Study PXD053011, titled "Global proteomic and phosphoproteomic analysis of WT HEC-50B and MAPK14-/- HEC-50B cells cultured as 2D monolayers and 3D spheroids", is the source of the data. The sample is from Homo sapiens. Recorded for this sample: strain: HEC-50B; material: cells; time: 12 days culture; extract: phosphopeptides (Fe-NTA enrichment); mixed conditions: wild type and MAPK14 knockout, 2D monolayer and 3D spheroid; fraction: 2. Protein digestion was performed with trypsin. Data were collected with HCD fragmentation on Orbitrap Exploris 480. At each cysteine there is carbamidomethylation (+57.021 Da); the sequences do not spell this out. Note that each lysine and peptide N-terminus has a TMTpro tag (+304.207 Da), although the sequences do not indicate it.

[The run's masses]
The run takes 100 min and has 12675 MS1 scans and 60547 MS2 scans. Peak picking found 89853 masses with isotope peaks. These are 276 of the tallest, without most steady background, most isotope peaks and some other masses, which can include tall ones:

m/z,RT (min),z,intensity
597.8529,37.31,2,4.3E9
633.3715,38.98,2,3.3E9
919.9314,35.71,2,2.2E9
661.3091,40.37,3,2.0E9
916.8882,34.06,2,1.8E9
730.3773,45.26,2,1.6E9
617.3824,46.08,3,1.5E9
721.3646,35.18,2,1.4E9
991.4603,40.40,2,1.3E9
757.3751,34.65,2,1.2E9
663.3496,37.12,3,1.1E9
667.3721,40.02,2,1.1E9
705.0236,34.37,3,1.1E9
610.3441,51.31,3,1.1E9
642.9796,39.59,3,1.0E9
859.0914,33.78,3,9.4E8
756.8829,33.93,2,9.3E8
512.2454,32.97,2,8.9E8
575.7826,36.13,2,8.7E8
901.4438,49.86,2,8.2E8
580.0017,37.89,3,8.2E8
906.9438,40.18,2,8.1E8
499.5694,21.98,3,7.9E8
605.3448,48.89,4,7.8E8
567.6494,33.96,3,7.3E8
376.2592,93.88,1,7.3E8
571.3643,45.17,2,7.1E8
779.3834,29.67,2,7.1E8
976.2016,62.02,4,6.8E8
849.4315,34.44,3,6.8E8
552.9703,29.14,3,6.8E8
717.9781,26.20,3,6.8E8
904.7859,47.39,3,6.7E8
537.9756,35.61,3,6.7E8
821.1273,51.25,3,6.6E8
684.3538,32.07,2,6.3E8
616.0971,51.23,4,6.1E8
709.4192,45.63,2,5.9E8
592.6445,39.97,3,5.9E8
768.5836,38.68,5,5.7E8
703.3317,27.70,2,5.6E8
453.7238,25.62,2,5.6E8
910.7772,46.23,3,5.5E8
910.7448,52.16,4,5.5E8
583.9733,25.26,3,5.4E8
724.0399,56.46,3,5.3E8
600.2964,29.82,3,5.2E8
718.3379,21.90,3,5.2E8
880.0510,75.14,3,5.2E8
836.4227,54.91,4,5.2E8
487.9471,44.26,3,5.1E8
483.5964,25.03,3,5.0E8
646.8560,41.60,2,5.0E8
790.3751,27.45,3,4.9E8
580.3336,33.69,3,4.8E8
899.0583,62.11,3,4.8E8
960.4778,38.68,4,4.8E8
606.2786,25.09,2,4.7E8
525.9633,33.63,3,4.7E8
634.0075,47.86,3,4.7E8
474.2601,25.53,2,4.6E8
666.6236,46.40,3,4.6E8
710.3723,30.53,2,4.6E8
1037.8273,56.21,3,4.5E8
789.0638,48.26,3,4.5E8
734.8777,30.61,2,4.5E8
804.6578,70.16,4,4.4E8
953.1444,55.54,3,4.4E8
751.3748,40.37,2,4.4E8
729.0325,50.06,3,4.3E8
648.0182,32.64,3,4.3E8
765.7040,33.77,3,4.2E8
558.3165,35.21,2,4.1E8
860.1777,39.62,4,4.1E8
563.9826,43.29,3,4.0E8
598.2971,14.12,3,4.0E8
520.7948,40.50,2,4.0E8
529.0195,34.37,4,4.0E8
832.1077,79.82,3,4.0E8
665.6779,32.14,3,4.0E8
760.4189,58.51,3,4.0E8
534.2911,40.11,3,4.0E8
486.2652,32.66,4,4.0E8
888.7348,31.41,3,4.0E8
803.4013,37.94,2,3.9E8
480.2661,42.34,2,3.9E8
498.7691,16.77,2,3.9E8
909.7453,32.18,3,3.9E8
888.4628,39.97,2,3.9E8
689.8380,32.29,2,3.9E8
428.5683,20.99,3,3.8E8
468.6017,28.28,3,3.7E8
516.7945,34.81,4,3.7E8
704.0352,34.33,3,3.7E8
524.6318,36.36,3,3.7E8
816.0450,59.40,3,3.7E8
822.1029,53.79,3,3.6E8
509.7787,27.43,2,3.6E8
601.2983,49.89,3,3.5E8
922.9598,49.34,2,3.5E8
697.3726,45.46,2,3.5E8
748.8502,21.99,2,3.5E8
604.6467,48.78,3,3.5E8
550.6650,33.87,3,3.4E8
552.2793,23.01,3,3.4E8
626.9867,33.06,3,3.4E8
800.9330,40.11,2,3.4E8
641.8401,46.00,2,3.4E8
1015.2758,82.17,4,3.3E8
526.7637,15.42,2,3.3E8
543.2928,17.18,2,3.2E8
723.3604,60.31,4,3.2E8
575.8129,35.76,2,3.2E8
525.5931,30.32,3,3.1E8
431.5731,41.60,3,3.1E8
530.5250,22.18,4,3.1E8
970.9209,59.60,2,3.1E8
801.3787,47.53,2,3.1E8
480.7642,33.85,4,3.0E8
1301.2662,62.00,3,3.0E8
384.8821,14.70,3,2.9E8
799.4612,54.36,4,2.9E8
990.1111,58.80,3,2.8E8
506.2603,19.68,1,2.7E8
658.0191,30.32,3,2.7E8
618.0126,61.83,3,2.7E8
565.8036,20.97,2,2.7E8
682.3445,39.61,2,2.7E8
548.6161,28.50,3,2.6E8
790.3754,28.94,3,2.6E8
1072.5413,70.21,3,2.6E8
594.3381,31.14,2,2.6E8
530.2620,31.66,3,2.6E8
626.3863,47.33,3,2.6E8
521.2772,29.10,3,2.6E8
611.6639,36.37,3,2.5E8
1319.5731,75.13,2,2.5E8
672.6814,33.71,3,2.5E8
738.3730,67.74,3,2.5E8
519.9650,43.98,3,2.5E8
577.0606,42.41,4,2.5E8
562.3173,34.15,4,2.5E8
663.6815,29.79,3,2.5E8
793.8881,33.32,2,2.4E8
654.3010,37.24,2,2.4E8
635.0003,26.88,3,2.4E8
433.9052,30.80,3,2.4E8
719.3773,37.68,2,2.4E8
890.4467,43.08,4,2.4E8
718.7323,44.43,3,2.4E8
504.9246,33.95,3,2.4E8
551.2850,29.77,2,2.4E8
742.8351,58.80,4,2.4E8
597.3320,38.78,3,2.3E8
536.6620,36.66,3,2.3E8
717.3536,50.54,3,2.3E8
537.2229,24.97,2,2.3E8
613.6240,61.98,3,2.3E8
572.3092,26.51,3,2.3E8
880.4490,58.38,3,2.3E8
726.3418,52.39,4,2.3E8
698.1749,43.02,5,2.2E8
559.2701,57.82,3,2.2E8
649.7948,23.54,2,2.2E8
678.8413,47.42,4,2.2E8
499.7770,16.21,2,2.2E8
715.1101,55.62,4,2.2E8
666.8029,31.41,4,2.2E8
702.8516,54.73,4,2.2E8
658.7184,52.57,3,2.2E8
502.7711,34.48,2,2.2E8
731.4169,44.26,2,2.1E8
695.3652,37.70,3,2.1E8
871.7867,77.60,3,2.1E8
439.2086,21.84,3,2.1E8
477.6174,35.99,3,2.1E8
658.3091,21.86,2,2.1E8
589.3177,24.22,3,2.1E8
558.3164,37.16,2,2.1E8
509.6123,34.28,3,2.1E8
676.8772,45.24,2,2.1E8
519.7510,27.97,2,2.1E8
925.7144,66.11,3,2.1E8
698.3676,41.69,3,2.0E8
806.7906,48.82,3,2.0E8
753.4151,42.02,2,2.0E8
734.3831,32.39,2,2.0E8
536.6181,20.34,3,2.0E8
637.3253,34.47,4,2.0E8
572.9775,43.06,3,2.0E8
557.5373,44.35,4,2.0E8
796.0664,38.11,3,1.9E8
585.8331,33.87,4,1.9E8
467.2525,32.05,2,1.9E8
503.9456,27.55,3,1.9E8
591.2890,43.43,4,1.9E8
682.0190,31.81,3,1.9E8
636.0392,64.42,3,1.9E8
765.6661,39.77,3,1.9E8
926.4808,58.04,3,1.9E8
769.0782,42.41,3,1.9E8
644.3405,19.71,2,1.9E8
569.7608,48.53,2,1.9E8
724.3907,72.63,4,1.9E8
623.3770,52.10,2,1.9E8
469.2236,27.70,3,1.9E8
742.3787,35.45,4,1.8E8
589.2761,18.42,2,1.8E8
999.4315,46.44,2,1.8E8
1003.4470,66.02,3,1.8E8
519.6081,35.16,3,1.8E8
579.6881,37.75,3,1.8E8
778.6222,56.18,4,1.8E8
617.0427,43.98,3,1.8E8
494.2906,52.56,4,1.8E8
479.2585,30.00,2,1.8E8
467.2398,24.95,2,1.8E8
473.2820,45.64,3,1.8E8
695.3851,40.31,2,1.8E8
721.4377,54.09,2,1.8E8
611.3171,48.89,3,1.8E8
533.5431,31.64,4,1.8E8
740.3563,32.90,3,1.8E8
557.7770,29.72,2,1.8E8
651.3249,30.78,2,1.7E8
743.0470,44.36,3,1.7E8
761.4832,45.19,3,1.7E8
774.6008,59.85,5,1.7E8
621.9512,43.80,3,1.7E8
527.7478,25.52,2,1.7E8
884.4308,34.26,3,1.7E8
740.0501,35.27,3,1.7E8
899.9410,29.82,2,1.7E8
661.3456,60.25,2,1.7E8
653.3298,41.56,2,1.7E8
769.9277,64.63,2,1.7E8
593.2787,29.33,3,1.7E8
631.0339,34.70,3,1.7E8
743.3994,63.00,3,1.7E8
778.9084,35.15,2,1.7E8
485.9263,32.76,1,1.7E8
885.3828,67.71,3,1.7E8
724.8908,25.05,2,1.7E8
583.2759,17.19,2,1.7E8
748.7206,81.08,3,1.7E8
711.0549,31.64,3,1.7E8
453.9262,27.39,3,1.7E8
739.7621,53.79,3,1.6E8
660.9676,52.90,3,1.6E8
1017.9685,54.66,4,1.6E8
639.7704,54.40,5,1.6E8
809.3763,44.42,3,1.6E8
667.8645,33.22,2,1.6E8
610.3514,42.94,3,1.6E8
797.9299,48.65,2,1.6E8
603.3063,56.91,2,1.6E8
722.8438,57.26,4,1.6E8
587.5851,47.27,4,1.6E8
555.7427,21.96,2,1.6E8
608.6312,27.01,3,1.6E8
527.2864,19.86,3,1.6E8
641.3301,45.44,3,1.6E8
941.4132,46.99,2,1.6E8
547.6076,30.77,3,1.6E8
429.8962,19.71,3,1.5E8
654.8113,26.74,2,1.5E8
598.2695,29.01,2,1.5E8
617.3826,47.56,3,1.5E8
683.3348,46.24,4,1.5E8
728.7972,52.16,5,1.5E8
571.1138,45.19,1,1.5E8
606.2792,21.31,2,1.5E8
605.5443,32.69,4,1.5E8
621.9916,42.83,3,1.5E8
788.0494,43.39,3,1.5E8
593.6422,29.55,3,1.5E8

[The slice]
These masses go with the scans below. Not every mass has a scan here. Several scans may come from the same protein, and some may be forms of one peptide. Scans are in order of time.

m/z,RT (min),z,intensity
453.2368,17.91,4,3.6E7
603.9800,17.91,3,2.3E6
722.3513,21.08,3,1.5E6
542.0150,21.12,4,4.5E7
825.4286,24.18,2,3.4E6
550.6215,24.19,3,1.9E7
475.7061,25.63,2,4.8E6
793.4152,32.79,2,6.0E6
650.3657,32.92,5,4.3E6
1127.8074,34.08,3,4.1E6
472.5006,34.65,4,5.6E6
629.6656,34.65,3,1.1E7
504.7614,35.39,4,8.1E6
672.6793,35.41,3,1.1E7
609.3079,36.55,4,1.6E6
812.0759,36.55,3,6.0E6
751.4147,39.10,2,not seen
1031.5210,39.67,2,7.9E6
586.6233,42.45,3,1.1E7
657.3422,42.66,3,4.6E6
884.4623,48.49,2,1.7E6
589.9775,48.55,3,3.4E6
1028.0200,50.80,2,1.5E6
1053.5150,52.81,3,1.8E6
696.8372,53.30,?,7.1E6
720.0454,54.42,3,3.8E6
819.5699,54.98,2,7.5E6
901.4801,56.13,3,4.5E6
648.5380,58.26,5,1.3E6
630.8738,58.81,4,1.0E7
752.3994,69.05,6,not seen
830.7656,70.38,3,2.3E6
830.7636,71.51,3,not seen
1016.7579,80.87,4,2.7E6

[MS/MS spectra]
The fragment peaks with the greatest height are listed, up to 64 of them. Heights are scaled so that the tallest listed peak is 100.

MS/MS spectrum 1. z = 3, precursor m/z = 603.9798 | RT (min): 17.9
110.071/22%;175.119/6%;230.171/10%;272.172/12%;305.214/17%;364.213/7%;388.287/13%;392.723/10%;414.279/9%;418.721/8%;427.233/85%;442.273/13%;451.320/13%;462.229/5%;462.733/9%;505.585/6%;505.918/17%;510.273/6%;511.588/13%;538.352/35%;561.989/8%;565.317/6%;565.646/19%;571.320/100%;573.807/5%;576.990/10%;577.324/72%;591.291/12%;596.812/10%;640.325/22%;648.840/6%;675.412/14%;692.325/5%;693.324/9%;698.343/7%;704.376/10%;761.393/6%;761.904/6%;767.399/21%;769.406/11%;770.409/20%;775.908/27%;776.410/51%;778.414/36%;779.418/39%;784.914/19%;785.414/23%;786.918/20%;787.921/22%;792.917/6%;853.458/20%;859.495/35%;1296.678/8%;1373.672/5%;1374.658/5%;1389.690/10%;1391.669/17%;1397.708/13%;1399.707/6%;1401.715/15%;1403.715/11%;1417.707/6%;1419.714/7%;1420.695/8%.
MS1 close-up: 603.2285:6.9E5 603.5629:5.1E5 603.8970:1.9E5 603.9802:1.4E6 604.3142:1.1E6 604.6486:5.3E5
Hits: {"HERGS[Phospho]PSHSK": "almost certain, 99%"}
From: Mediator of RNA polymerase II transcription subunit 1 (MED1, Q15648)
Marked peaks:
H immonium 110.07
whole tag 305.21
b3^2 364.21
b4^2 392.72
a1 414.28
b5-98^2 427.23
b1 442.27
y1 451.32
y2 538.35
b2 571.32
y3 675.41
b5-98 853.46
y5 859.50

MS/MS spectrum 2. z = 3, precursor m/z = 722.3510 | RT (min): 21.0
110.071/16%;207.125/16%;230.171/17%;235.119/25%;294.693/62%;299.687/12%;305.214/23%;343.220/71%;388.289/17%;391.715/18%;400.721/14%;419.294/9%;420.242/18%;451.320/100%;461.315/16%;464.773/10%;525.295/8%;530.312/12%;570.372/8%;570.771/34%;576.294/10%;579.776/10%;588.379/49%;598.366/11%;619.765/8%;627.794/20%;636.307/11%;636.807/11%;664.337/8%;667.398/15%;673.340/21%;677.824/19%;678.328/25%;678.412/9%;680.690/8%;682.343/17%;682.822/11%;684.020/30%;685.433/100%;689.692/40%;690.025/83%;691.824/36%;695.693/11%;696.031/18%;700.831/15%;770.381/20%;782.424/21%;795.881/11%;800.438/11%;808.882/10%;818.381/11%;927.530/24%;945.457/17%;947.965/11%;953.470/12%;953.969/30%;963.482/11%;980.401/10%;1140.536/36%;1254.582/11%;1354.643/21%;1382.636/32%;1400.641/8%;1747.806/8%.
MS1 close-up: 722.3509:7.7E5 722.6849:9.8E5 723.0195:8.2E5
Hits: {"RHS[Phospho]DENDGGQPHK": "almost certain, 99%"}
From: Nuclear cap-binding protein subunit 1 (NCBP1, Q09161)
Marked peaks:
H immonium 110.07
int(PH-28) 207.13
int(PH) 235.12
y2^2 294.69
b2^2 299.69
whole tag 305.21
y3^2 343.22
b4-98^2 391.72
y1 451.32
b1 461.32
a2 570.37
b7-98^2 570.77
y2 588.38
b2 598.37
b7^2 619.77
b9-98^2 627.79
b3-98 667.40
y3 685.43
p-98^3 689.69
p-98^3 isotope 690.03
b10-98^2 691.82
y10^2 700.83
b4-98 782.42
b12-98^2 808.88
y6 927.53
b7-98 1140.54
b9-98 1254.58
b10-98 1382.64

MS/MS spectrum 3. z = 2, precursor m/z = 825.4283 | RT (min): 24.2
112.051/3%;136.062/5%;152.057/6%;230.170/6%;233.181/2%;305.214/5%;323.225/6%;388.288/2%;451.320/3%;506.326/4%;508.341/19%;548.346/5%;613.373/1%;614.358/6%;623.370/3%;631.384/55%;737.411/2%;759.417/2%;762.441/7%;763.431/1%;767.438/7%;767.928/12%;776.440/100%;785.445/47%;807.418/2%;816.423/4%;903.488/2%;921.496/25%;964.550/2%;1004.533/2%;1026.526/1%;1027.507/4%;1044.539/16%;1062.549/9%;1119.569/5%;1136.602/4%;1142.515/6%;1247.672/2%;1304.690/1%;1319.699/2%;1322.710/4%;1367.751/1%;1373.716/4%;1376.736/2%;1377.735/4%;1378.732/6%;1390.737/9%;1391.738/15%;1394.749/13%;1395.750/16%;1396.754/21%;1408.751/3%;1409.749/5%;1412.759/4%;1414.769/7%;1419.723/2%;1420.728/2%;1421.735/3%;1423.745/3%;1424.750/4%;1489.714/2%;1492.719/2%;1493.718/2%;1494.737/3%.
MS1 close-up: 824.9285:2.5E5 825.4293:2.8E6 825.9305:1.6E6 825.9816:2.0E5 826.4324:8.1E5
Hits: {"SRT[Phospho]PSNDGK": "almost certain, 98%"}
From: Mediator of RNA polymerase II transcription subunit 1 (MED1, Q15648)
Marked peaks:
whole tag 305.21
y1 451.32
y2 508.34
b2 548.35
y3 623.37
b3-98 631.38
y4 737.41
p-98^2 776.44
y5-17 807.42
p-18^2 816.42
y6-18 903.49
y6 921.50
y7-98 1004.53
b7-98 1044.54
b7 1142.52

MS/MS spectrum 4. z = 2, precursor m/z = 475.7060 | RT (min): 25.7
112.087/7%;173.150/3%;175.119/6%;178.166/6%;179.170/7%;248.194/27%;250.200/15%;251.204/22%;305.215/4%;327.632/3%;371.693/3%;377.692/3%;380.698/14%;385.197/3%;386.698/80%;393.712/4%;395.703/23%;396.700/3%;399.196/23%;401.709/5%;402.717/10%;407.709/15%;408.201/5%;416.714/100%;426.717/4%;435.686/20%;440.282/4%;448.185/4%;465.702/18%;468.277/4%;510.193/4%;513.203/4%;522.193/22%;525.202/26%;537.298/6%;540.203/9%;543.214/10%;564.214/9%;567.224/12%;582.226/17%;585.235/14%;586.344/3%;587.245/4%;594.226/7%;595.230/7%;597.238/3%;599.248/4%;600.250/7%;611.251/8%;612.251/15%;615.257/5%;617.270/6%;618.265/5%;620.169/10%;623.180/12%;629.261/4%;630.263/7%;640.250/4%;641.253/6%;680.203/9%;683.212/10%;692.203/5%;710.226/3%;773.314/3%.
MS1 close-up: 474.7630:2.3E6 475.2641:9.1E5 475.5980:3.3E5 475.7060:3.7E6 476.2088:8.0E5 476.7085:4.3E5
Hits: none found

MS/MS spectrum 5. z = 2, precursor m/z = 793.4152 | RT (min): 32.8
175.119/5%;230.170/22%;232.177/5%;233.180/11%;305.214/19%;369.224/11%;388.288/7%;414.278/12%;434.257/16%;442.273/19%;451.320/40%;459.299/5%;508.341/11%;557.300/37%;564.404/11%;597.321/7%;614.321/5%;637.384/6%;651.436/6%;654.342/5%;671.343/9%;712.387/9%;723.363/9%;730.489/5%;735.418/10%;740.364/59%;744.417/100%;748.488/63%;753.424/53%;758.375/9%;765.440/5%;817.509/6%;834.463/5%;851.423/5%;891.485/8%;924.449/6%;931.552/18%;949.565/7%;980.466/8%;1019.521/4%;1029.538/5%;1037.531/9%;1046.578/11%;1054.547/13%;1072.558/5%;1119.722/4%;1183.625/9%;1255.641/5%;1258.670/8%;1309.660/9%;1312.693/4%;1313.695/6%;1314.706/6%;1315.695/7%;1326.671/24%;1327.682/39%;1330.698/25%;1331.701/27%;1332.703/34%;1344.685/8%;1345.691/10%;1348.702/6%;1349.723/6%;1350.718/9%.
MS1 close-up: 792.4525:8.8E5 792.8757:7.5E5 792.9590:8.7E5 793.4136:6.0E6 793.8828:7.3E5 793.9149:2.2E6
Hits: {"HDGGS[Phospho]PSIK": "almost certain, 99%"}
From: Mediator of RNA polymerase II transcription subunit 1 (MED1, Q15648)
Marked peaks:
whole tag 305.21
a1 414.28
b1 442.27
y1 451.32
b2 557.30
y2 564.40
b3 614.32
y3 651.44
b4 671.34
b5-98 740.36
y4 748.49
y5-98 817.51
b7-98 924.45
y7-98 931.55
y7 1029.54
b8-98 1037.53
y8-98 1046.58

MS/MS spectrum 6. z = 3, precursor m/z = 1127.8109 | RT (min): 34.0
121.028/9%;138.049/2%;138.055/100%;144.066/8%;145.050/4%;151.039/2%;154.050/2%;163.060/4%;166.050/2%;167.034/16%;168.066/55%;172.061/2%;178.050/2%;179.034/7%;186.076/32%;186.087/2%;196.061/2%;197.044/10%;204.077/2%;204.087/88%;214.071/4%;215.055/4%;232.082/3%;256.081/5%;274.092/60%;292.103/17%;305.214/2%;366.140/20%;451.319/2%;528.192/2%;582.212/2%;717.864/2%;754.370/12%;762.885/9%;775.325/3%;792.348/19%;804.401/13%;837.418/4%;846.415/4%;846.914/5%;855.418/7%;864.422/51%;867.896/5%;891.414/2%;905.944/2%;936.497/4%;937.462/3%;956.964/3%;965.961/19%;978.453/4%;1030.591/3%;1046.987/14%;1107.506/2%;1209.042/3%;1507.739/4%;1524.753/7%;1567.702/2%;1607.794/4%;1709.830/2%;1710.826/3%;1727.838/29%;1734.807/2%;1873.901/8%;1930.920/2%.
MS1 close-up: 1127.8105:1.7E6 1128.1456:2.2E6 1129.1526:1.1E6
Hits: {"N[Glycan:HexNAc3Hex5Fuc1NeuAc1]QSVPLSCCR": "highly likely, 90%"}
From: Tetraspanin-3 (TSPAN3, O60637)
Marked peaks:
HexNAc fragment oxonium 138.06
HexNAc fragment oxonium 144.07
HexNAc-2H2O oxonium 168.07
HexNAc-H2O oxonium 186.08
HexNAc oxonium 204.09
NeuAc-H2O oxonium 274.09
NeuAc oxonium 292.10
whole tag 305.21
HexHexNAc oxonium 366.14
Hex2HexNAc oxonium 528.19
y4 582.21
Y0^2 762.89
y6-17 775.33
y6 792.35
Y1^2 864.42
y7 891.41
Y1+Fuc^2 937.46
Y2^2 965.96
y8 978.45
b7 1030.59
Y3^2 1046.99
Y5^2 1209.04
Y0 1524.75
Y1 1727.84
Y1+Fuc 1873.90
Y2 1930.92

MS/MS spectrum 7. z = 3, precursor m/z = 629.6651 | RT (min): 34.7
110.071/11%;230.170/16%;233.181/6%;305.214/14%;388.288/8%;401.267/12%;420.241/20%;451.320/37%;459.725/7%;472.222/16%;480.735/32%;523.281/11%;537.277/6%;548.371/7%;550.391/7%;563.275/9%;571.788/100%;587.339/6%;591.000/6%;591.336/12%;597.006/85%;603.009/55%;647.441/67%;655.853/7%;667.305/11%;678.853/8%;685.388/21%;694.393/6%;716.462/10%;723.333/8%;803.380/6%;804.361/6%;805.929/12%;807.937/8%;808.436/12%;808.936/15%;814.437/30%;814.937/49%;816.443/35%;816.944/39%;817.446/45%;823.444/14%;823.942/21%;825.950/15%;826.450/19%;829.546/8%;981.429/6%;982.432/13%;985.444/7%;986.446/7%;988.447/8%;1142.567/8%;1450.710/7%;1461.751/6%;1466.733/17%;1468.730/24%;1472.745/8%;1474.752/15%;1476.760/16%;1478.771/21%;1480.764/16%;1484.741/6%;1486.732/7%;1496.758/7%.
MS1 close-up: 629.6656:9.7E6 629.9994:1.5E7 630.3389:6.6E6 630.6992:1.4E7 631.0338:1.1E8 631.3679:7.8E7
Hits: {"DSCHRLS[Phospho]PVK": "almost certain, 99%"}
From: Leucine-rich repeat and calponin homology domain-containing protein 1 (LRCH1, Q9Y2L9)
Marked peaks:
H immonium 110.07
whole tag 305.21
b1 420.24
y1 451.32
b5-17^2 472.22
b5^2 480.74
b6^2 537.28
y2 550.39
b7-98^2 571.79
p-98^3 597.01
y3 647.44
b3 667.31
y9-98^2 685.39
y4-98 716.46
b4 804.36
y4 814.44
y5-98 829.55
b7-98 1142.57
y9-17 1450.71

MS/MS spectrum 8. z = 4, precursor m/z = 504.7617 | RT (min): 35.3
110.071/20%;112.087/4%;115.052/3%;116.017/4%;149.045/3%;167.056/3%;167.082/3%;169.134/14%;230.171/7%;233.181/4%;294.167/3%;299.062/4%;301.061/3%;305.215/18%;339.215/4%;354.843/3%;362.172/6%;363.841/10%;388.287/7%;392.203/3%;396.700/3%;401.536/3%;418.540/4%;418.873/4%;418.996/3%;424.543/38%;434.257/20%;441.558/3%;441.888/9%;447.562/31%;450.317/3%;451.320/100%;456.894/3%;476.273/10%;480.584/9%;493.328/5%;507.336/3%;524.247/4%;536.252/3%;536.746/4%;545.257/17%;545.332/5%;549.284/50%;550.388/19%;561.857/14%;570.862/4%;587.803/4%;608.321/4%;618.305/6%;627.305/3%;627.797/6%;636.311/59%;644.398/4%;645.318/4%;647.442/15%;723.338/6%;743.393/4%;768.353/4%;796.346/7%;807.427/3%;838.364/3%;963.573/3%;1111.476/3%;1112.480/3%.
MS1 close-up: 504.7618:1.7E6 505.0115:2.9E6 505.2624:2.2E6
Compared with scan 7, this peptide measures about 129.04 Da heavier. Shared peaks include scan 7's y1, y2 and y3. Moved by the same mass, divided by the ion's charge: scan 7's b1 to 549.28 (b2 here), b3 to 796.35 (b4 here), b5^2 to 545.26 (b6^2 here).
Hits: {"EDSCHRLS[Phospho]PVK": "almost certain, 98%"}
From: Leucine-rich repeat and calponin homology domain-containing protein 1 (LRCH1, Q9Y2L9)
Marked peaks:
H immonium 110.07
R-17 immonium 112.09
int(HR) 294.17
whole tag 305.22
b6^3 363.84
b7^3 401.54
b1 434.26
y1 451.32
y6-98^2 493.33
b6-18^2 536.25
b6-17^2 536.75
b6^2 545.26
b2 549.28
y2 550.39
y7-98^2 561.86
a3 608.32
b3-18 618.31
b3 636.31
y3 647.44
a4 768.35
b4 796.35

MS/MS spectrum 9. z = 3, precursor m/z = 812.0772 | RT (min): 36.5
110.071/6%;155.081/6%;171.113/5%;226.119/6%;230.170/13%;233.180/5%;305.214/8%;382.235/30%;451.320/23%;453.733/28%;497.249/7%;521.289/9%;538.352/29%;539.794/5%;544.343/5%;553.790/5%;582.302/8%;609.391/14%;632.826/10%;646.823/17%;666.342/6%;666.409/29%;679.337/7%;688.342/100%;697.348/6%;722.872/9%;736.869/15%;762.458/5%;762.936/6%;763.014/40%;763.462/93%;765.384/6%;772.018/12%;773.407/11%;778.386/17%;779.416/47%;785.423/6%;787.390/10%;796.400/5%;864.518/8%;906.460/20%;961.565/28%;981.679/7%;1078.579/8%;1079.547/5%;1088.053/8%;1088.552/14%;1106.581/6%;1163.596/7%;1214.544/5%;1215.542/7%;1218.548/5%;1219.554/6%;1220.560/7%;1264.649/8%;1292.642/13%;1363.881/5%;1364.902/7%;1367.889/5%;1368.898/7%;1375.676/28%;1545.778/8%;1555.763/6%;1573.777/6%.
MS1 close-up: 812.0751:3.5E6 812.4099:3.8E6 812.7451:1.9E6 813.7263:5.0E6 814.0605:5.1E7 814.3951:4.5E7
Hits: {"TDRGGDSIGET[Phospho]PTPGASK": "almost certain, 99%"}
From: Splicing factor 3B subunit 1 (SF3B1, O75533)
Marked peaks:
int(PG) 155.08
int(IG) 171.11
int(PGA) 226.12
whole tag 305.21
y5^2 382.24
y1 451.32
b6^2 453.73
b7^2 497.25
b2 521.29
y2 538.35
b8^2 553.79
b9^2 582.30
y3 609.39
b10^2 646.82
y4 666.41
b11-98^2 688.34
b12-98^2 736.87
y5 763.46
p-98^3 779.42
b13-98^2 787.39
y6 864.52
b6 906.46
y7 961.57
a8 1078.58
b8 1106.58
b9 1163.60
a10 1264.65
b10 1292.64
b11-98 1375.68
b13-98 1573.78

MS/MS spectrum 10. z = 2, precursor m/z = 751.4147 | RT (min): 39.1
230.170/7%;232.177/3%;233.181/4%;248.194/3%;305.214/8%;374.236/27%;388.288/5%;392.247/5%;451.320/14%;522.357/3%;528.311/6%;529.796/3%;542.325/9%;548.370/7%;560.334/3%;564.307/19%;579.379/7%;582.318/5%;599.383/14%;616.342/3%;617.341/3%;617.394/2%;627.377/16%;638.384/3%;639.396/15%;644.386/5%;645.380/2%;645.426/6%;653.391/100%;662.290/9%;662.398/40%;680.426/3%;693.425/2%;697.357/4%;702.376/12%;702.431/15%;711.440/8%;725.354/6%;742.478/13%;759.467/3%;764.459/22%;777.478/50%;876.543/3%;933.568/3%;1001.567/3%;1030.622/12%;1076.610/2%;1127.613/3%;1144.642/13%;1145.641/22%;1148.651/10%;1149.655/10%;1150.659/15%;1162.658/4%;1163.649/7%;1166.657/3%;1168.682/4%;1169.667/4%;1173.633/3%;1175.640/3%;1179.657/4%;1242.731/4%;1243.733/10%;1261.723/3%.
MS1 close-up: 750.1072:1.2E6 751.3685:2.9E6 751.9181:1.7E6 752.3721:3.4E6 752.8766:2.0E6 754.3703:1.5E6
Hits: {"S[Phospho]PGVPTGAK": "almost certain, 99%"}
From: Golgin subfamily A member 2 (GOLGA2, Q08379)
Marked peaks:
whole tag 305.21
y1 451.32
y2 522.36
b3-98 528.31
y3 579.38
b4-98 627.38
y4 680.43
a4 697.36
p-98^2 702.43
b4 725.35
y5-18 759.47
y5 777.48
y6 876.54
y7 933.57
y8 1030.62

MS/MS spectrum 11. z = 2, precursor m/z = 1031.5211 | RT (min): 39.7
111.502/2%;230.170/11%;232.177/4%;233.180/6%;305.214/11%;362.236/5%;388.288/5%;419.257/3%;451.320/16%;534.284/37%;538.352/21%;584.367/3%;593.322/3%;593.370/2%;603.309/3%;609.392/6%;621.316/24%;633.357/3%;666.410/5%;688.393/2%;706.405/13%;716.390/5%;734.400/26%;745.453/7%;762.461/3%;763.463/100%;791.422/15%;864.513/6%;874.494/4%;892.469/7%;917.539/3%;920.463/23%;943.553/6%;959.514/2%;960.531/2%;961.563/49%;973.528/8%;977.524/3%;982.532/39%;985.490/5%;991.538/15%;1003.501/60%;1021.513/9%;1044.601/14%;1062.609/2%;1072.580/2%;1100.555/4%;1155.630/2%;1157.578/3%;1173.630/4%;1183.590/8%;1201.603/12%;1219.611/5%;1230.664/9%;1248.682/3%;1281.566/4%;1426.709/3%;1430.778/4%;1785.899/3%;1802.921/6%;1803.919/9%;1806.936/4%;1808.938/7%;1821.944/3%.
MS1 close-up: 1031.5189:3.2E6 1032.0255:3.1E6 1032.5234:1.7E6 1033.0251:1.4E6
Against scan 9, the neutral mass is about 372.18 Da lighter. Recurring here: that scan's y1, y2, y3, y4, y5, y6 and y7. Shifted by that mass: scan 9's b6 to 534.28 (b3 here), b8 to 734.40 (b5 here), b9 to 791.42 (b6 here), b10 to 920.46 (b7 here).
Hits: {"GGDSIGET[Phospho]PTPGASK": "almost certain, 99%"}
From: Splicing factor 3B subunit 1 (SF3B1, O75533)
Marked peaks:
whole tag 305.21
b1 362.24
b2 419.26
y1 451.32
b3 534.28
y2 538.35
a4 593.32
b4-18 603.31
y3 609.39
b4 621.32
y4 666.41
a5 706.41
b5-18 716.39
b5 734.40
y5-18 745.45
y5 763.46
b6 791.42
y6 864.51
a7 892.47
b7 920.46
y7-18 943.55
y7 961.56
p-98^2 982.53
b8-98 1003.50
y8-98 1044.60
b9-98 1100.56
b10-98 1201.60
y10-98 1230.66
b10-18 1281.57
b13-98 1426.71
y12-98 1430.78

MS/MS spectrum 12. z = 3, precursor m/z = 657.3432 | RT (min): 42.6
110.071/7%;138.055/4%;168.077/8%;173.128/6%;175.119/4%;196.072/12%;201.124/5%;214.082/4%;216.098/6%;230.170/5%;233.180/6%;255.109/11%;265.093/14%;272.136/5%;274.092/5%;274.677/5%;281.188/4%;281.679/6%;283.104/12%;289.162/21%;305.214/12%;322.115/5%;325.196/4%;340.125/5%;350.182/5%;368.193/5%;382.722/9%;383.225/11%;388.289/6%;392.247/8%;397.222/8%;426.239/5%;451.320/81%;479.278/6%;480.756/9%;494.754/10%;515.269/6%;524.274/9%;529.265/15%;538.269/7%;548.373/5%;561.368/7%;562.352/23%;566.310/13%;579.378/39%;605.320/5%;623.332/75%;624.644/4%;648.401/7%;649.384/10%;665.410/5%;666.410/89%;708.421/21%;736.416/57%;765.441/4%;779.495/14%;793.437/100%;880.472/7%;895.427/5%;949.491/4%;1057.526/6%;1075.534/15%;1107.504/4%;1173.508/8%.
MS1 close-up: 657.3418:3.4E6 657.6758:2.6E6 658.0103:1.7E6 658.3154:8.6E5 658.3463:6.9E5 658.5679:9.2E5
Hits: {"SSSGLGSS[Phospho]GSLSQK": "more likely than not, 75%", "SSSGLGSSGS[Phospho]LSQK": "less likely, 20%"}
Positional isomers that this scan does not fully resolve.
From: Mediator of RNA polymerase II transcription subunit 1 (MED1, Q15648)
Marked peaks (first sequence):
int(SL-28) 173.13
int(SL) 201.12
int(SQ) 216.10
y2-17^2 281.68
whole tag 305.21
y3-17^2 325.20
b1 392.25
y1 451.32
b2 479.28
y2-18 561.37
y2-17 562.35
b3 566.31
y2 579.38
b4-18 605.32
b4 623.33
y3-18 648.40
y3-17 649.38
y3 666.41
a5 708.42
b5 736.42
a6 765.44
y4 779.50
b6 793.44
b7 880.47
b8-98 949.49
b10-18 1173.51

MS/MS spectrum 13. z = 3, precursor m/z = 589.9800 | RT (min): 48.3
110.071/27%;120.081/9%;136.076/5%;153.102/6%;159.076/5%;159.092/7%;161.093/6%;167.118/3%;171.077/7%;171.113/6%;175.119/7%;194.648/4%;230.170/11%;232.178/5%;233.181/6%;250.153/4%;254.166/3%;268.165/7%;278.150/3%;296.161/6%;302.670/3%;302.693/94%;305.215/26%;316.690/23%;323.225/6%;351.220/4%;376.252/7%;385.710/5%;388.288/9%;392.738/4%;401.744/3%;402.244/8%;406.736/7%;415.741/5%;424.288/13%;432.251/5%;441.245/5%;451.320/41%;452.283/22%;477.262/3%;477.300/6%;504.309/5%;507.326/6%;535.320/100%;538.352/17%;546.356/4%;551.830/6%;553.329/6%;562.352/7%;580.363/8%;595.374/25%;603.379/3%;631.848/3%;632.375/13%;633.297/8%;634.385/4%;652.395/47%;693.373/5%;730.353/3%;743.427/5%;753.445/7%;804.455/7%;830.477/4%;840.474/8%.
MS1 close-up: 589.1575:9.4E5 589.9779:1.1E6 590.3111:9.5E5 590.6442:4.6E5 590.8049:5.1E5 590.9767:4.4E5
Hits: {"FT[Phospho]PPTSTGGSK": "almost certain, 99%"}
From: Mediator of RNA polymerase II transcription subunit 1 (MED1, Q15648)
Marked peaks:
F immonium 120.08
int(TG) 159.08
int(PPT-18) 278.15
int(PPT) 296.16
whole tag 305.22
a1 424.29
y1 451.32
b1 452.28
b2-98 535.32
y2 538.35
y3 595.37
b3-98 632.38
b2 633.30
y4-18 634.39
y4 652.40
b3 730.35
y5 753.45
b5-98 830.48
y6 840.47

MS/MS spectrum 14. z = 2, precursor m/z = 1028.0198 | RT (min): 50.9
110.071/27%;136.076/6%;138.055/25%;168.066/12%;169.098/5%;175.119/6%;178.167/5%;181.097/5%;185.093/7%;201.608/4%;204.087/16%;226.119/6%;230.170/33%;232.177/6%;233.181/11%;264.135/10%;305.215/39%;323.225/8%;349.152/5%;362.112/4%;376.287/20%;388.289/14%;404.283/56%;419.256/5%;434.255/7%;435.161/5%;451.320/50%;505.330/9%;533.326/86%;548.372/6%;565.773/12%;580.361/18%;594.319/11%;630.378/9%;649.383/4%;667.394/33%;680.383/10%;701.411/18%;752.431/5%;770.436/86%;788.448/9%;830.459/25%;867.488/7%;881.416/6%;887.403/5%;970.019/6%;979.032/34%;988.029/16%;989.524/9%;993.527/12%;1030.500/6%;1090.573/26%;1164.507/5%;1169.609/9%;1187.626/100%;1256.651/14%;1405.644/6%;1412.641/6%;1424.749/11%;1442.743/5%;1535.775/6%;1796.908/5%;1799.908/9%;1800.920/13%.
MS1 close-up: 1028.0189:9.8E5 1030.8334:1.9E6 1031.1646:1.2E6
Hits: {"VEPAS[Phospho]PPYYSEK": "almost certain, 99%"}
From: Peroxisome proliferator-activated receptor gamma (PPARG, P37231)
Marked peaks:
Y immonium 136.08
int(PA) 169.10
whole tag 305.22
int(S[Phospho]PP) 362.11
a1 376.29
b1 404.28
y1 451.32
a2 505.33
b2 533.33
y2 580.36
y7^2 594.32
b3 630.38
y3-18 649.38
y3 667.39
b4 701.41
b5-98 770.44
y4 830.46
b6-98 867.49
p-98^2 979.03
y5 993.53
y6 1090.57
y7-18 1169.61
y7 1187.63
y8-98 1256.65
y10-98 1424.75

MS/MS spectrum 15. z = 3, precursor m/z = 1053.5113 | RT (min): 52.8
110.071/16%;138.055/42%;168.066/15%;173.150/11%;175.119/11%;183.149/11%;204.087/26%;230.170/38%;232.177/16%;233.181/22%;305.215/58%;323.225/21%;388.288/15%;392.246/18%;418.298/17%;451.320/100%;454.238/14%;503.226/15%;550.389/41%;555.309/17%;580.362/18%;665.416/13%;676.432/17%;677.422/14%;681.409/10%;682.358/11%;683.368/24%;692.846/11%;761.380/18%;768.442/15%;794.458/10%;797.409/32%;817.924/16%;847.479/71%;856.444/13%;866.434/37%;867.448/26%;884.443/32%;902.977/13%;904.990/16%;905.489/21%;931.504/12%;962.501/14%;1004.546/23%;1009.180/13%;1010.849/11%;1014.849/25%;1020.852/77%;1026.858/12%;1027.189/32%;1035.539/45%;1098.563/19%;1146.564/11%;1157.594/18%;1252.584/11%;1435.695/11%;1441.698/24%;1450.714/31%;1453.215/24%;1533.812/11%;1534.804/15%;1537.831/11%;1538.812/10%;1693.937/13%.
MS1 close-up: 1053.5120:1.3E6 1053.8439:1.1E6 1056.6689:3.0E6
Hits: {"SYQNSPSS[Phospho]DDGIRPLPEYSTEK": "about even, 45%", "SYQNSPS[Phospho]SDDGIRPLPEYSTEK": "less likely, 35%", "SYQNS[Phospho]PSSDDGIRPLPEYSTEK": "less likely, 20%"}
Positional isomers that this scan does not fully resolve.
From: Mediator of RNA polymerase II transcription subunit 1 (MED1, Q15648)
Marked peaks (first sequence):
whole tag 305.22
b1 392.25
y1 451.32
b2 555.31
y2 580.36
y3 681.41
b3 683.37
y4 768.44
b4 797.41
y12^2 847.48
a5 856.44
b5-18 866.43
b5 884.44
y13^2 904.99
y13^2 isotope 905.49
y5 931.50
y14^2 962.50
p-98^3 1020.85
y7 1157.59
b9-98 1252.58
y12 1693.94

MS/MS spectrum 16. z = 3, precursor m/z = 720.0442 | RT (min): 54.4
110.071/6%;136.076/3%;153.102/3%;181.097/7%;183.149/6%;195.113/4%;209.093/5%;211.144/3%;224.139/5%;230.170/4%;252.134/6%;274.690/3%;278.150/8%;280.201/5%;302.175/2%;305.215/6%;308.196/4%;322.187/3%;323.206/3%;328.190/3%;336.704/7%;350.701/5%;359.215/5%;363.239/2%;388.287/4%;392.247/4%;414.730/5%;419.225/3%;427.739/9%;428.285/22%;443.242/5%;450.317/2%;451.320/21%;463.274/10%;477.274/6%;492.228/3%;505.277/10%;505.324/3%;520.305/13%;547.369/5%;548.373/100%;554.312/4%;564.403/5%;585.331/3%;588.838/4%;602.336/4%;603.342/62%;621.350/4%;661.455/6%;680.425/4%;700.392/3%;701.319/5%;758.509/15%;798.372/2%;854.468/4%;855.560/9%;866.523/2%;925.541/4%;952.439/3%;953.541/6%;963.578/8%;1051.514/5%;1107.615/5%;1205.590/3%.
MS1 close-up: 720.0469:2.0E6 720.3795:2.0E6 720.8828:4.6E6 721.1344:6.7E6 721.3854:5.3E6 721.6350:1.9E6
Hits: {"SQT[Phospho]PPGVAT[Phospho]PPIPK": "almost certain, 99%"}
From: Mediator of RNA polymerase II transcription subunit 1 (MED1, Q15648)
Marked peaks:
int(PI-28) 183.15
int(PP) 195.11
int(PI) 211.14
int(PPG) 252.13
y2^2 274.69
whole tag 305.22
int(PPI) 308.20
b1 392.25
y5^2 428.29
y1 451.32
y7-98^2 505.32
b2 520.31
y2 548.37
y7^2 554.31
b3-98 603.34
y3 661.46
y11-98^2 680.43
b4-98 700.39
b3 701.32
y4 758.51
b4 798.37
b6-98 854.47
y5 855.56
b6 952.44
b7-98 953.54
b7 1051.51
y7 1107.62
b9-98 1205.59

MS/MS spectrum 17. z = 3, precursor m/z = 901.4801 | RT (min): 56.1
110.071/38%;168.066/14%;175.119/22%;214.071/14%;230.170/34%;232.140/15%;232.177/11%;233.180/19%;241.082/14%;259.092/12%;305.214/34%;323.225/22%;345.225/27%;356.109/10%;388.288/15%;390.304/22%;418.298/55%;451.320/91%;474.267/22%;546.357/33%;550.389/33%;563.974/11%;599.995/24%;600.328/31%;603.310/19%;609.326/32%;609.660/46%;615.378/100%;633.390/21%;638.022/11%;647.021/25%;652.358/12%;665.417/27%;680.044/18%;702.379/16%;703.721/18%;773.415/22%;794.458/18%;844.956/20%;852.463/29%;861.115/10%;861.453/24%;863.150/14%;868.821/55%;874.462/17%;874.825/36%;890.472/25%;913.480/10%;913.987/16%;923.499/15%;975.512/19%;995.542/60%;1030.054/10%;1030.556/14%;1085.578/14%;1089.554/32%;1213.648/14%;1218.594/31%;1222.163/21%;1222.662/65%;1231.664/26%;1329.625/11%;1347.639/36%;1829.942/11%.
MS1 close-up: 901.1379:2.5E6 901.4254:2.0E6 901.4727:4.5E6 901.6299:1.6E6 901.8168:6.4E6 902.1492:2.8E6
Hits: {"LQS[Phospho]PIKEENTTAVEEIGR": "almost certain, 99%"}
From: MAP3K12-binding inhibitory protein 1 (MBIP, Q9NS73)
Marked peaks:
y1 175.12
y2 232.14
int(EE-18) 241.08
int(EE) 259.09
whole tag 305.21
y3 345.23
a1 390.30
b1 418.30
y4 474.27
b2 546.36
y5 603.31
b3-98 615.38
y6 702.38
y7 773.42
p-98^3 868.82
y8 874.46
y13^2 890.47
b5 923.50
y9 975.51
y15^2 995.54
y16-98^2 1030.05
y16-98^2 isotope 1030.56
y10 1089.55
y11 1218.59
y12-18 1329.63
y12 1347.64

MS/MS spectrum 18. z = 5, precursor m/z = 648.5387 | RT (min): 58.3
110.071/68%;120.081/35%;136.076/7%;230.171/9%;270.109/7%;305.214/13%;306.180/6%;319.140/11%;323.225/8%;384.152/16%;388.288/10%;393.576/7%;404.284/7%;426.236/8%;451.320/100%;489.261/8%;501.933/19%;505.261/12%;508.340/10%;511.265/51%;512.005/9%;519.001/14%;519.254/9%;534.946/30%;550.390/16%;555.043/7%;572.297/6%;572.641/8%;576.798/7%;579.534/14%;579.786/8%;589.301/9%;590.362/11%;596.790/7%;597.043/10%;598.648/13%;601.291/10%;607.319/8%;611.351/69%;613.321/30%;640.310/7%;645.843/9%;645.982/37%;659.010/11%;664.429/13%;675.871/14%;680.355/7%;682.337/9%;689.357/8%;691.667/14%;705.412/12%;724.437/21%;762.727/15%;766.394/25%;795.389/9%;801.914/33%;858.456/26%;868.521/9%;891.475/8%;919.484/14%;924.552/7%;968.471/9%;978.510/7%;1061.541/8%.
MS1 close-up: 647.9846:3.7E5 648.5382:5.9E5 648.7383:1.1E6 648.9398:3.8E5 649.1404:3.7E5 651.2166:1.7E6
Hits: {"RKTS[Phospho]DANETEDHLESLICK": "about even, 45%", "RKTSDANET[Phospho]EDHLESLICK": "less likely, 30%", "RKT[Phospho]SDANETEDHLESLICK": "less likely, 15%"}
Positional isomers that this scan does not fully resolve.
From: Nuclear cap-binding protein subunit 1 (NCBP1, Q09161)
Marked peaks (first sequence):
H immonium 110.07
whole tag 305.21
y2^2 306.18
b5^3 426.24
y1 451.32
y2 611.35
b11^3 645.98
b12^3 691.67
y3 724.44
b11-98^2 919.48
y5 924.55
b11^2 968.47

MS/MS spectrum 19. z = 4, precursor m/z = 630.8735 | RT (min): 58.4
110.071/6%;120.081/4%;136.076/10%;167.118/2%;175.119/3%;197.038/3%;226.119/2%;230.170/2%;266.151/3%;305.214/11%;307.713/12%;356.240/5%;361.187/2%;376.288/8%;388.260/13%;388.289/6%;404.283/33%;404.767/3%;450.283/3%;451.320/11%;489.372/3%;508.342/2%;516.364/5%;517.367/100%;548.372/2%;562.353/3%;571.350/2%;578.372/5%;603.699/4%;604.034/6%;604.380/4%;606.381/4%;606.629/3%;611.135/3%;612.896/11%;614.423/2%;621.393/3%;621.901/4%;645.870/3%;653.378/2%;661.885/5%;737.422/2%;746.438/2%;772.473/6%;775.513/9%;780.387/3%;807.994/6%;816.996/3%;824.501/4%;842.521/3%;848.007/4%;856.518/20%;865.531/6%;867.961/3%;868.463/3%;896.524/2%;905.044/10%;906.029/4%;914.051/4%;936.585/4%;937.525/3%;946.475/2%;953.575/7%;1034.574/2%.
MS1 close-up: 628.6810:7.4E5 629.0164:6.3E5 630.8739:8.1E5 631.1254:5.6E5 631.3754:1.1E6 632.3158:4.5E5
Hits: {"VLPPPAGYVPIRT[Phospho]PARK": "almost certain, 99%"}
From: Splicing factor 3B subunit 1 (SF3B1, O75533)
Marked peaks:
Y immonium 136.08
int(PAG) 226.12
int(PPA) 266.15
whole tag 305.21
a1 376.29
y4^2 388.26
b1 404.28
y1 451.32
a2 489.37
b2 517.37
p-98^4 606.38
p-98^4 isotope 606.63
y8-98^2 612.90
b3 614.42
y8-17^2 653.38
y8^2 661.89
y11-98^2 772.47
y4 775.51
y12-98^2 807.99
b13-98^2 824.50
y13-98^2 856.52
y14-98^2 905.04
b7 936.59
y15-98^2 953.58

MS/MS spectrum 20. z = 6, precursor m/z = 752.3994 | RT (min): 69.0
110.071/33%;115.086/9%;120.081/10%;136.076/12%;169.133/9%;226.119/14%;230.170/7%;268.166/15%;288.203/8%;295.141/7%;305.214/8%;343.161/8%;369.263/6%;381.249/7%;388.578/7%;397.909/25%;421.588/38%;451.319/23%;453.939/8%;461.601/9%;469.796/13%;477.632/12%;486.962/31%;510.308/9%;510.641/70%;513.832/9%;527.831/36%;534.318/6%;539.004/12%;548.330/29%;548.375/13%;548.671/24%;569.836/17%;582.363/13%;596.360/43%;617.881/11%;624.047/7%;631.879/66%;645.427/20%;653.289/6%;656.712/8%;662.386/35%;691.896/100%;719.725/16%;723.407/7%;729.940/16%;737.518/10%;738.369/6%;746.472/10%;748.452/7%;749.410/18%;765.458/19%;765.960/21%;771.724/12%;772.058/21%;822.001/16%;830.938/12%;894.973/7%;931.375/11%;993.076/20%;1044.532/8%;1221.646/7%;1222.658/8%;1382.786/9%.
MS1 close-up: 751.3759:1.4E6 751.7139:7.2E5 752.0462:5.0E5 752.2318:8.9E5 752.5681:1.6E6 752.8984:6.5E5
Hits: {"KPGYHAPVALLNDIPQS[Phospho]TEQYDPFAEHRPPK at M+1": "about even, 60%", "KPGYHAPVALLNDIPQST[Phospho]EQYDPFAEHRPPK at M+1": "less likely, 30%", "KPGYHAPVALLNDIPQSTEQY[Phospho]DPFAEHRPPK at M+1": "less likely, 5%"}
Positional isomers that this scan does not fully resolve.
From: Splicing factor 3B subunit 1 (SF3B1, O75533)
Marked peaks (first sequence):
H immonium 110.07
F immonium 120.08
Y immonium 136.08
int(PQ) 226.12
int(APV) 268.17
whole tag 305.21
int(LND) 343.16
b1^2 369.26
int(PVAL) 381.25
b5^3 397.91
b6^3 421.59
y1 451.32
b7^3 453.94
y9^3 461.60
y5^2 469.80
b8^3 486.96
b9^3 510.64
b4^2 527.83
y6^2 534.32
y2 548.38
y7^2 569.84
b5^2 596.36
b12^3 624.05
b6^2 631.88
y3 645.43
b13^3 662.39
y9^2 691.90
b8^2 729.94
b1 737.52
int(PFAEHR) 738.37
y10^2 749.41
b9^2 765.46
b9^2 isotope 765.96
b10^2 822.00
y11^2 830.94
y12^2 894.97
b13^2 993.08
y15-98^2 1044.53
y9 1382.79

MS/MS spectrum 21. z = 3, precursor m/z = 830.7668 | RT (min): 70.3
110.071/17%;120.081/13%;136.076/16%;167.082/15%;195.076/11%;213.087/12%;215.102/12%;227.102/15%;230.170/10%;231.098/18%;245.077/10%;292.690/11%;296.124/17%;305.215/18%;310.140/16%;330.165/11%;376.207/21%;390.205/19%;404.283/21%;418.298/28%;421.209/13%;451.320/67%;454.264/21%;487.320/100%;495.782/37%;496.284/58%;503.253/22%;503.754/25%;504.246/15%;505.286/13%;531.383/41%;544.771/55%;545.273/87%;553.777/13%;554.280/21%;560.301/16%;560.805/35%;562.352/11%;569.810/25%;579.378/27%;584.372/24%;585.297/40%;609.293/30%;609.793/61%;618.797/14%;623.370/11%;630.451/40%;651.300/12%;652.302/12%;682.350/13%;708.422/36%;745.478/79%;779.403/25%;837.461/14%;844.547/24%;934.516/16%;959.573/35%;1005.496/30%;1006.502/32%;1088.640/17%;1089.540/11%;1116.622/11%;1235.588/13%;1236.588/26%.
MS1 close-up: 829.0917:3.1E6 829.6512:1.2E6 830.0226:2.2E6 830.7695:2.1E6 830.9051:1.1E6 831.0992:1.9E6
Hits: {"LLVDVDESTLS[Phospho]PEEQK": "highly likely, 90%", "LLVDVDES[Phospho]TLSPEEQK": "less likely, 5%"}
Positional isomers that this scan does not fully resolve.
From: Splicing factor 3B subunit 1 (SF3B1, O75533)
Marked peaks (first sequence):
whole tag 305.22
b1 418.30
y1 451.32
b2 531.38
y2-17 562.35
y2 579.38
b3 630.45
y3 708.42
b4 745.48
y4 837.46
b5 844.55
y5 934.52
b6 959.57
y7-98 1116.62

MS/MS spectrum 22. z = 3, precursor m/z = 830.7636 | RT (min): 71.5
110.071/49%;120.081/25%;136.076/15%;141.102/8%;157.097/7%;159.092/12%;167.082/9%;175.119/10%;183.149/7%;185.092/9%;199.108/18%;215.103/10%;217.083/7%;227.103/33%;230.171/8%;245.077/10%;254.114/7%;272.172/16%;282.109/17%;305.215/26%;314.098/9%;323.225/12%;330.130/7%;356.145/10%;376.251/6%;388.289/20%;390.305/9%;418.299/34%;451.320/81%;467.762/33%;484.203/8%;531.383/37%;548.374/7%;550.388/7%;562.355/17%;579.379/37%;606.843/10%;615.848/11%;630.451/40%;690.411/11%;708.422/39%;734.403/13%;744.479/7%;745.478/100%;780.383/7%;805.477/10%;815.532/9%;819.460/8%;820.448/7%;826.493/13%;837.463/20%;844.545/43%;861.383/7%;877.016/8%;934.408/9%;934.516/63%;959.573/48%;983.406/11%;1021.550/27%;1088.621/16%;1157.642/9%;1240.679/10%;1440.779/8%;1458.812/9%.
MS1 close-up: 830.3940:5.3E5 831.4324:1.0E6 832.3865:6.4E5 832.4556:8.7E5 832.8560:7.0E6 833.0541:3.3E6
Same precursor as scan 21. A modification may sit on another residue here, which would move the fragments between the two sites. Shared peaks include that scan's b4, b5, b6, y1, y2, y3, y4 and y5.
Hits: {"LLVDVDES[Phospho]TLSPEEQK": "about even, 60%", "LLVDVDEST[Phospho]LSPEEQK": "less likely, 35%"}
Positional isomers that this scan does not fully resolve.
From: Splicing factor 3B subunit 1 (SF3B1, O75533)
Marked peaks (first sequence):
int(SP-28) 157.10
int(SP-18) 167.08
int(SP) 185.09
int(PE-28) 199.11
int(VD) 215.10
int(DE-28) 217.08
int(PE) 227.10
int(DE) 245.08
whole tag 305.22
int(DVD) 330.13
int(PEE) 356.15
a1 390.31
b1 418.30
y1 451.32
y5^2 467.76
int(PEEQ) 484.20
b2 531.38
y2-17 562.36
y2 579.38
b3 630.45
y3-18 690.41
y3 708.42
b4 745.48
y4-18 819.46
y4 837.46
b5 844.55
y5 934.52
b6 959.57
y6 1021.55
b7 1088.62
b8-98 1157.64
b11-98 1458.81

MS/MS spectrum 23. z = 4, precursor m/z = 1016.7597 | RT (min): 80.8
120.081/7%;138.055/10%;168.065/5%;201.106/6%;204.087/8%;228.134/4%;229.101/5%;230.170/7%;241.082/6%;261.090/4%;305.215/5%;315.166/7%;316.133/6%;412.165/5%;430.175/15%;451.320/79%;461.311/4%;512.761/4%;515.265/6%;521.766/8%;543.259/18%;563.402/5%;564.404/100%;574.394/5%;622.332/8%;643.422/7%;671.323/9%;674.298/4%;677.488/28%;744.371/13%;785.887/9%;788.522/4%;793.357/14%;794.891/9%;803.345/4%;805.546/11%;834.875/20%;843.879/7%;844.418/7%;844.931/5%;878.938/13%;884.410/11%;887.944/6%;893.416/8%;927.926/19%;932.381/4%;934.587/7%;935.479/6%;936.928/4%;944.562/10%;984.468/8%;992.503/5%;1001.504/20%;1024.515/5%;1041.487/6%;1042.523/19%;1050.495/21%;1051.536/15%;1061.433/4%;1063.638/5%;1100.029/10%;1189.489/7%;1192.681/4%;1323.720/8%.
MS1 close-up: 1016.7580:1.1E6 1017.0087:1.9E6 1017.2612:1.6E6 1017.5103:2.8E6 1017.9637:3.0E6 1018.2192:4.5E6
Hits: {"RLS[Phospho]ATEPSDEDTVSLNVPMSNIMEEEQIIK": "highly likely, 85%", "RLSAT[Phospho]EPSDEDTVSLNVPMSNIMEEEQIIK": "less likely, 15%"}
Positional isomers that this scan does not fully resolve.
From: Leucine-rich repeat and calponin homology domain-containing protein 1 (LRCH1, Q9Y2L9)
Marked peaks (first sequence):
int(PM-28) 201.11
int(LN) 228.13
int(PM) 229.10
int(ME) 261.09
whole tag 305.22
int(SLN) 315.17
int(PMS) 316.13
int(PMSN) 430.18
y1 451.32
b1 461.31
b6-18^2 512.76
b6^2 521.77
int(PMSNI) 543.26
y2 564.40
b2 574.39
b9-98^2 622.33
b3-98 643.42
b9^2 671.32
int(PMSNIM) 674.30
y3 677.49
b11-98^2 744.37
y4-17 788.52
b11^2 793.36
b12-98^2 794.89
y4 805.55
b12-18^2 834.88
b12^2 843.88
b13-98^2 844.42
b13-18^2 884.41
b14-98^2 887.94
b13^2 893.42
b14-18^2 927.93
y5 934.59
b14^2 936.93
b15-18^2 984.47
b16-98^2 1001.50
b6-18 1024.52
b16-18^2 1041.49
b6 1042.52
b16^2 1050.50
y6 1063.64
b17^2 1100.03
y7 1192.68
y8 1323.72

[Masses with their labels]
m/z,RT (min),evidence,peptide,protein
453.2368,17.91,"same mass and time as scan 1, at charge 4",HERGS[Phospho]PSHSK,MED1
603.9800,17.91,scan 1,HERGS[Phospho]PSHSK,MED1
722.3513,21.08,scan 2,RHS[Phospho]DENDGGQPHK,NCBP1
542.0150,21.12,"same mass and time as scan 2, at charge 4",RHS[Phospho]DENDGGQPHK,NCBP1
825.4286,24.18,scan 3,SRT[Phospho]PSNDGK,MED1
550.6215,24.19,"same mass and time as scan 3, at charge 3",SRT[Phospho]PSNDGK,MED1
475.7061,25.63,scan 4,unknown,-
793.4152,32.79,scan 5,HDGGS[Phospho]PSIK,MED1
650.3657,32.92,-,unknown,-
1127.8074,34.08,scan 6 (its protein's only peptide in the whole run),N[Glycan:HexNAc3Hex5Fuc1NeuAc1]QSVPLSCCR,TSPAN3 (rests on one peptide)
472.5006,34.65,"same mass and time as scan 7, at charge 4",DSCHRLS[Phospho]PVK,LRCH1
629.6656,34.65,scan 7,DSCHRLS[Phospho]PVK,LRCH1
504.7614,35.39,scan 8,EDSCHRLS[Phospho]PVK,LRCH1
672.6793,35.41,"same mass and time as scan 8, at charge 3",EDSCHRLS[Phospho]PVK,LRCH1
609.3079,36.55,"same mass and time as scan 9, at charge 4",TDRGGDSIGET[Phospho]PTPGASK,SF3B1
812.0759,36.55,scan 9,TDRGGDSIGET[Phospho]PTPGASK,SF3B1
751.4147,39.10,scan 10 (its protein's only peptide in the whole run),S[Phospho]PGVPTGAK,GOLGA2 (rests on one peptide)
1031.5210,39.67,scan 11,GGDSIGET[Phospho]PTPGASK,SF3B1
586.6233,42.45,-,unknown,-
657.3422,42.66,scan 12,SSSGLGSS[Phospho]GSLSQK (site uncertain),MED1
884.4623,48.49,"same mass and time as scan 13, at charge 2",FT[Phospho]PPTSTGGSK,MED1
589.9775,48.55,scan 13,FT[Phospho]PPTSTGGSK,MED1
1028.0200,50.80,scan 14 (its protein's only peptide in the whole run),VEPAS[Phospho]PPYYSEK,PPARG (rests on one peptide)
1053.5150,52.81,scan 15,SYQNSPSS[Phospho]DDGIRPLPEYSTEK (site uncertain),MED1
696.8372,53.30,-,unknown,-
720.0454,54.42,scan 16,SQT[Phospho]PPGVAT[Phospho]PPIPK,MED1
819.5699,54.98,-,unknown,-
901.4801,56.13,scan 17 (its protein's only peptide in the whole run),LQS[Phospho]PIKEENTTAVEEIGR,MBIP (rests on one peptide)
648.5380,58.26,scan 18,RKTS[Phospho]DANETEDHLESLICK (site uncertain),NCBP1
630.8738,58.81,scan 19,VLPPPAGYVPIRT[Phospho]PARK,SF3B1
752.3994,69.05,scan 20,KPGYHAPVALLNDIPQS[Phospho]TEQYDPFAEHRPPK at M+1 (site uncertain),SF3B1
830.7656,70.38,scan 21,LLVDVDESTLS[Phospho]PEEQK (site uncertain),SF3B1
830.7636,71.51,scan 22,LLVDVDES[Phospho]TLSPEEQK (site uncertain),SF3B1
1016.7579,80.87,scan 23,RLS[Phospho]ATEPSDEDTVSLNVPMSNIMEEEQIIK (site uncertain),LRCH1

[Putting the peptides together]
- Scans 1, 3, 5, 12, 13, 15 and 16: 7 peptides of Mediator of RNA polymerase II transcription subunit 1 (MED1, Q15648). These scans cover residues 996-1004, 1031-1041, 1049-1062, 1245-1258, 1397-1405, 1443-1452 and 1475-1496 of its 1581 residues.
- Scans 2 and 18: 2 peptides of Nuclear cap-binding protein subunit 1 (NCBP1, Q09161). These scans cover residues 5-17 and 19-37 of its 790 residues.
- Scans 7, 8 and 23: 3 peptides of Leucine-rich repeat and calponin homology domain-containing protein 1 (LRCH1, Q9Y2L9). These scans cover residues 333-373 of its 728 residues.
- Scans 9, 11, 19, 20, 21 and 22: 5 peptides of Splicing factor 3B subunit 1 (SF3B1, O75533). These scans cover residues 81-111, 316-333, 414-430 and 478-493 of its 1304 residues.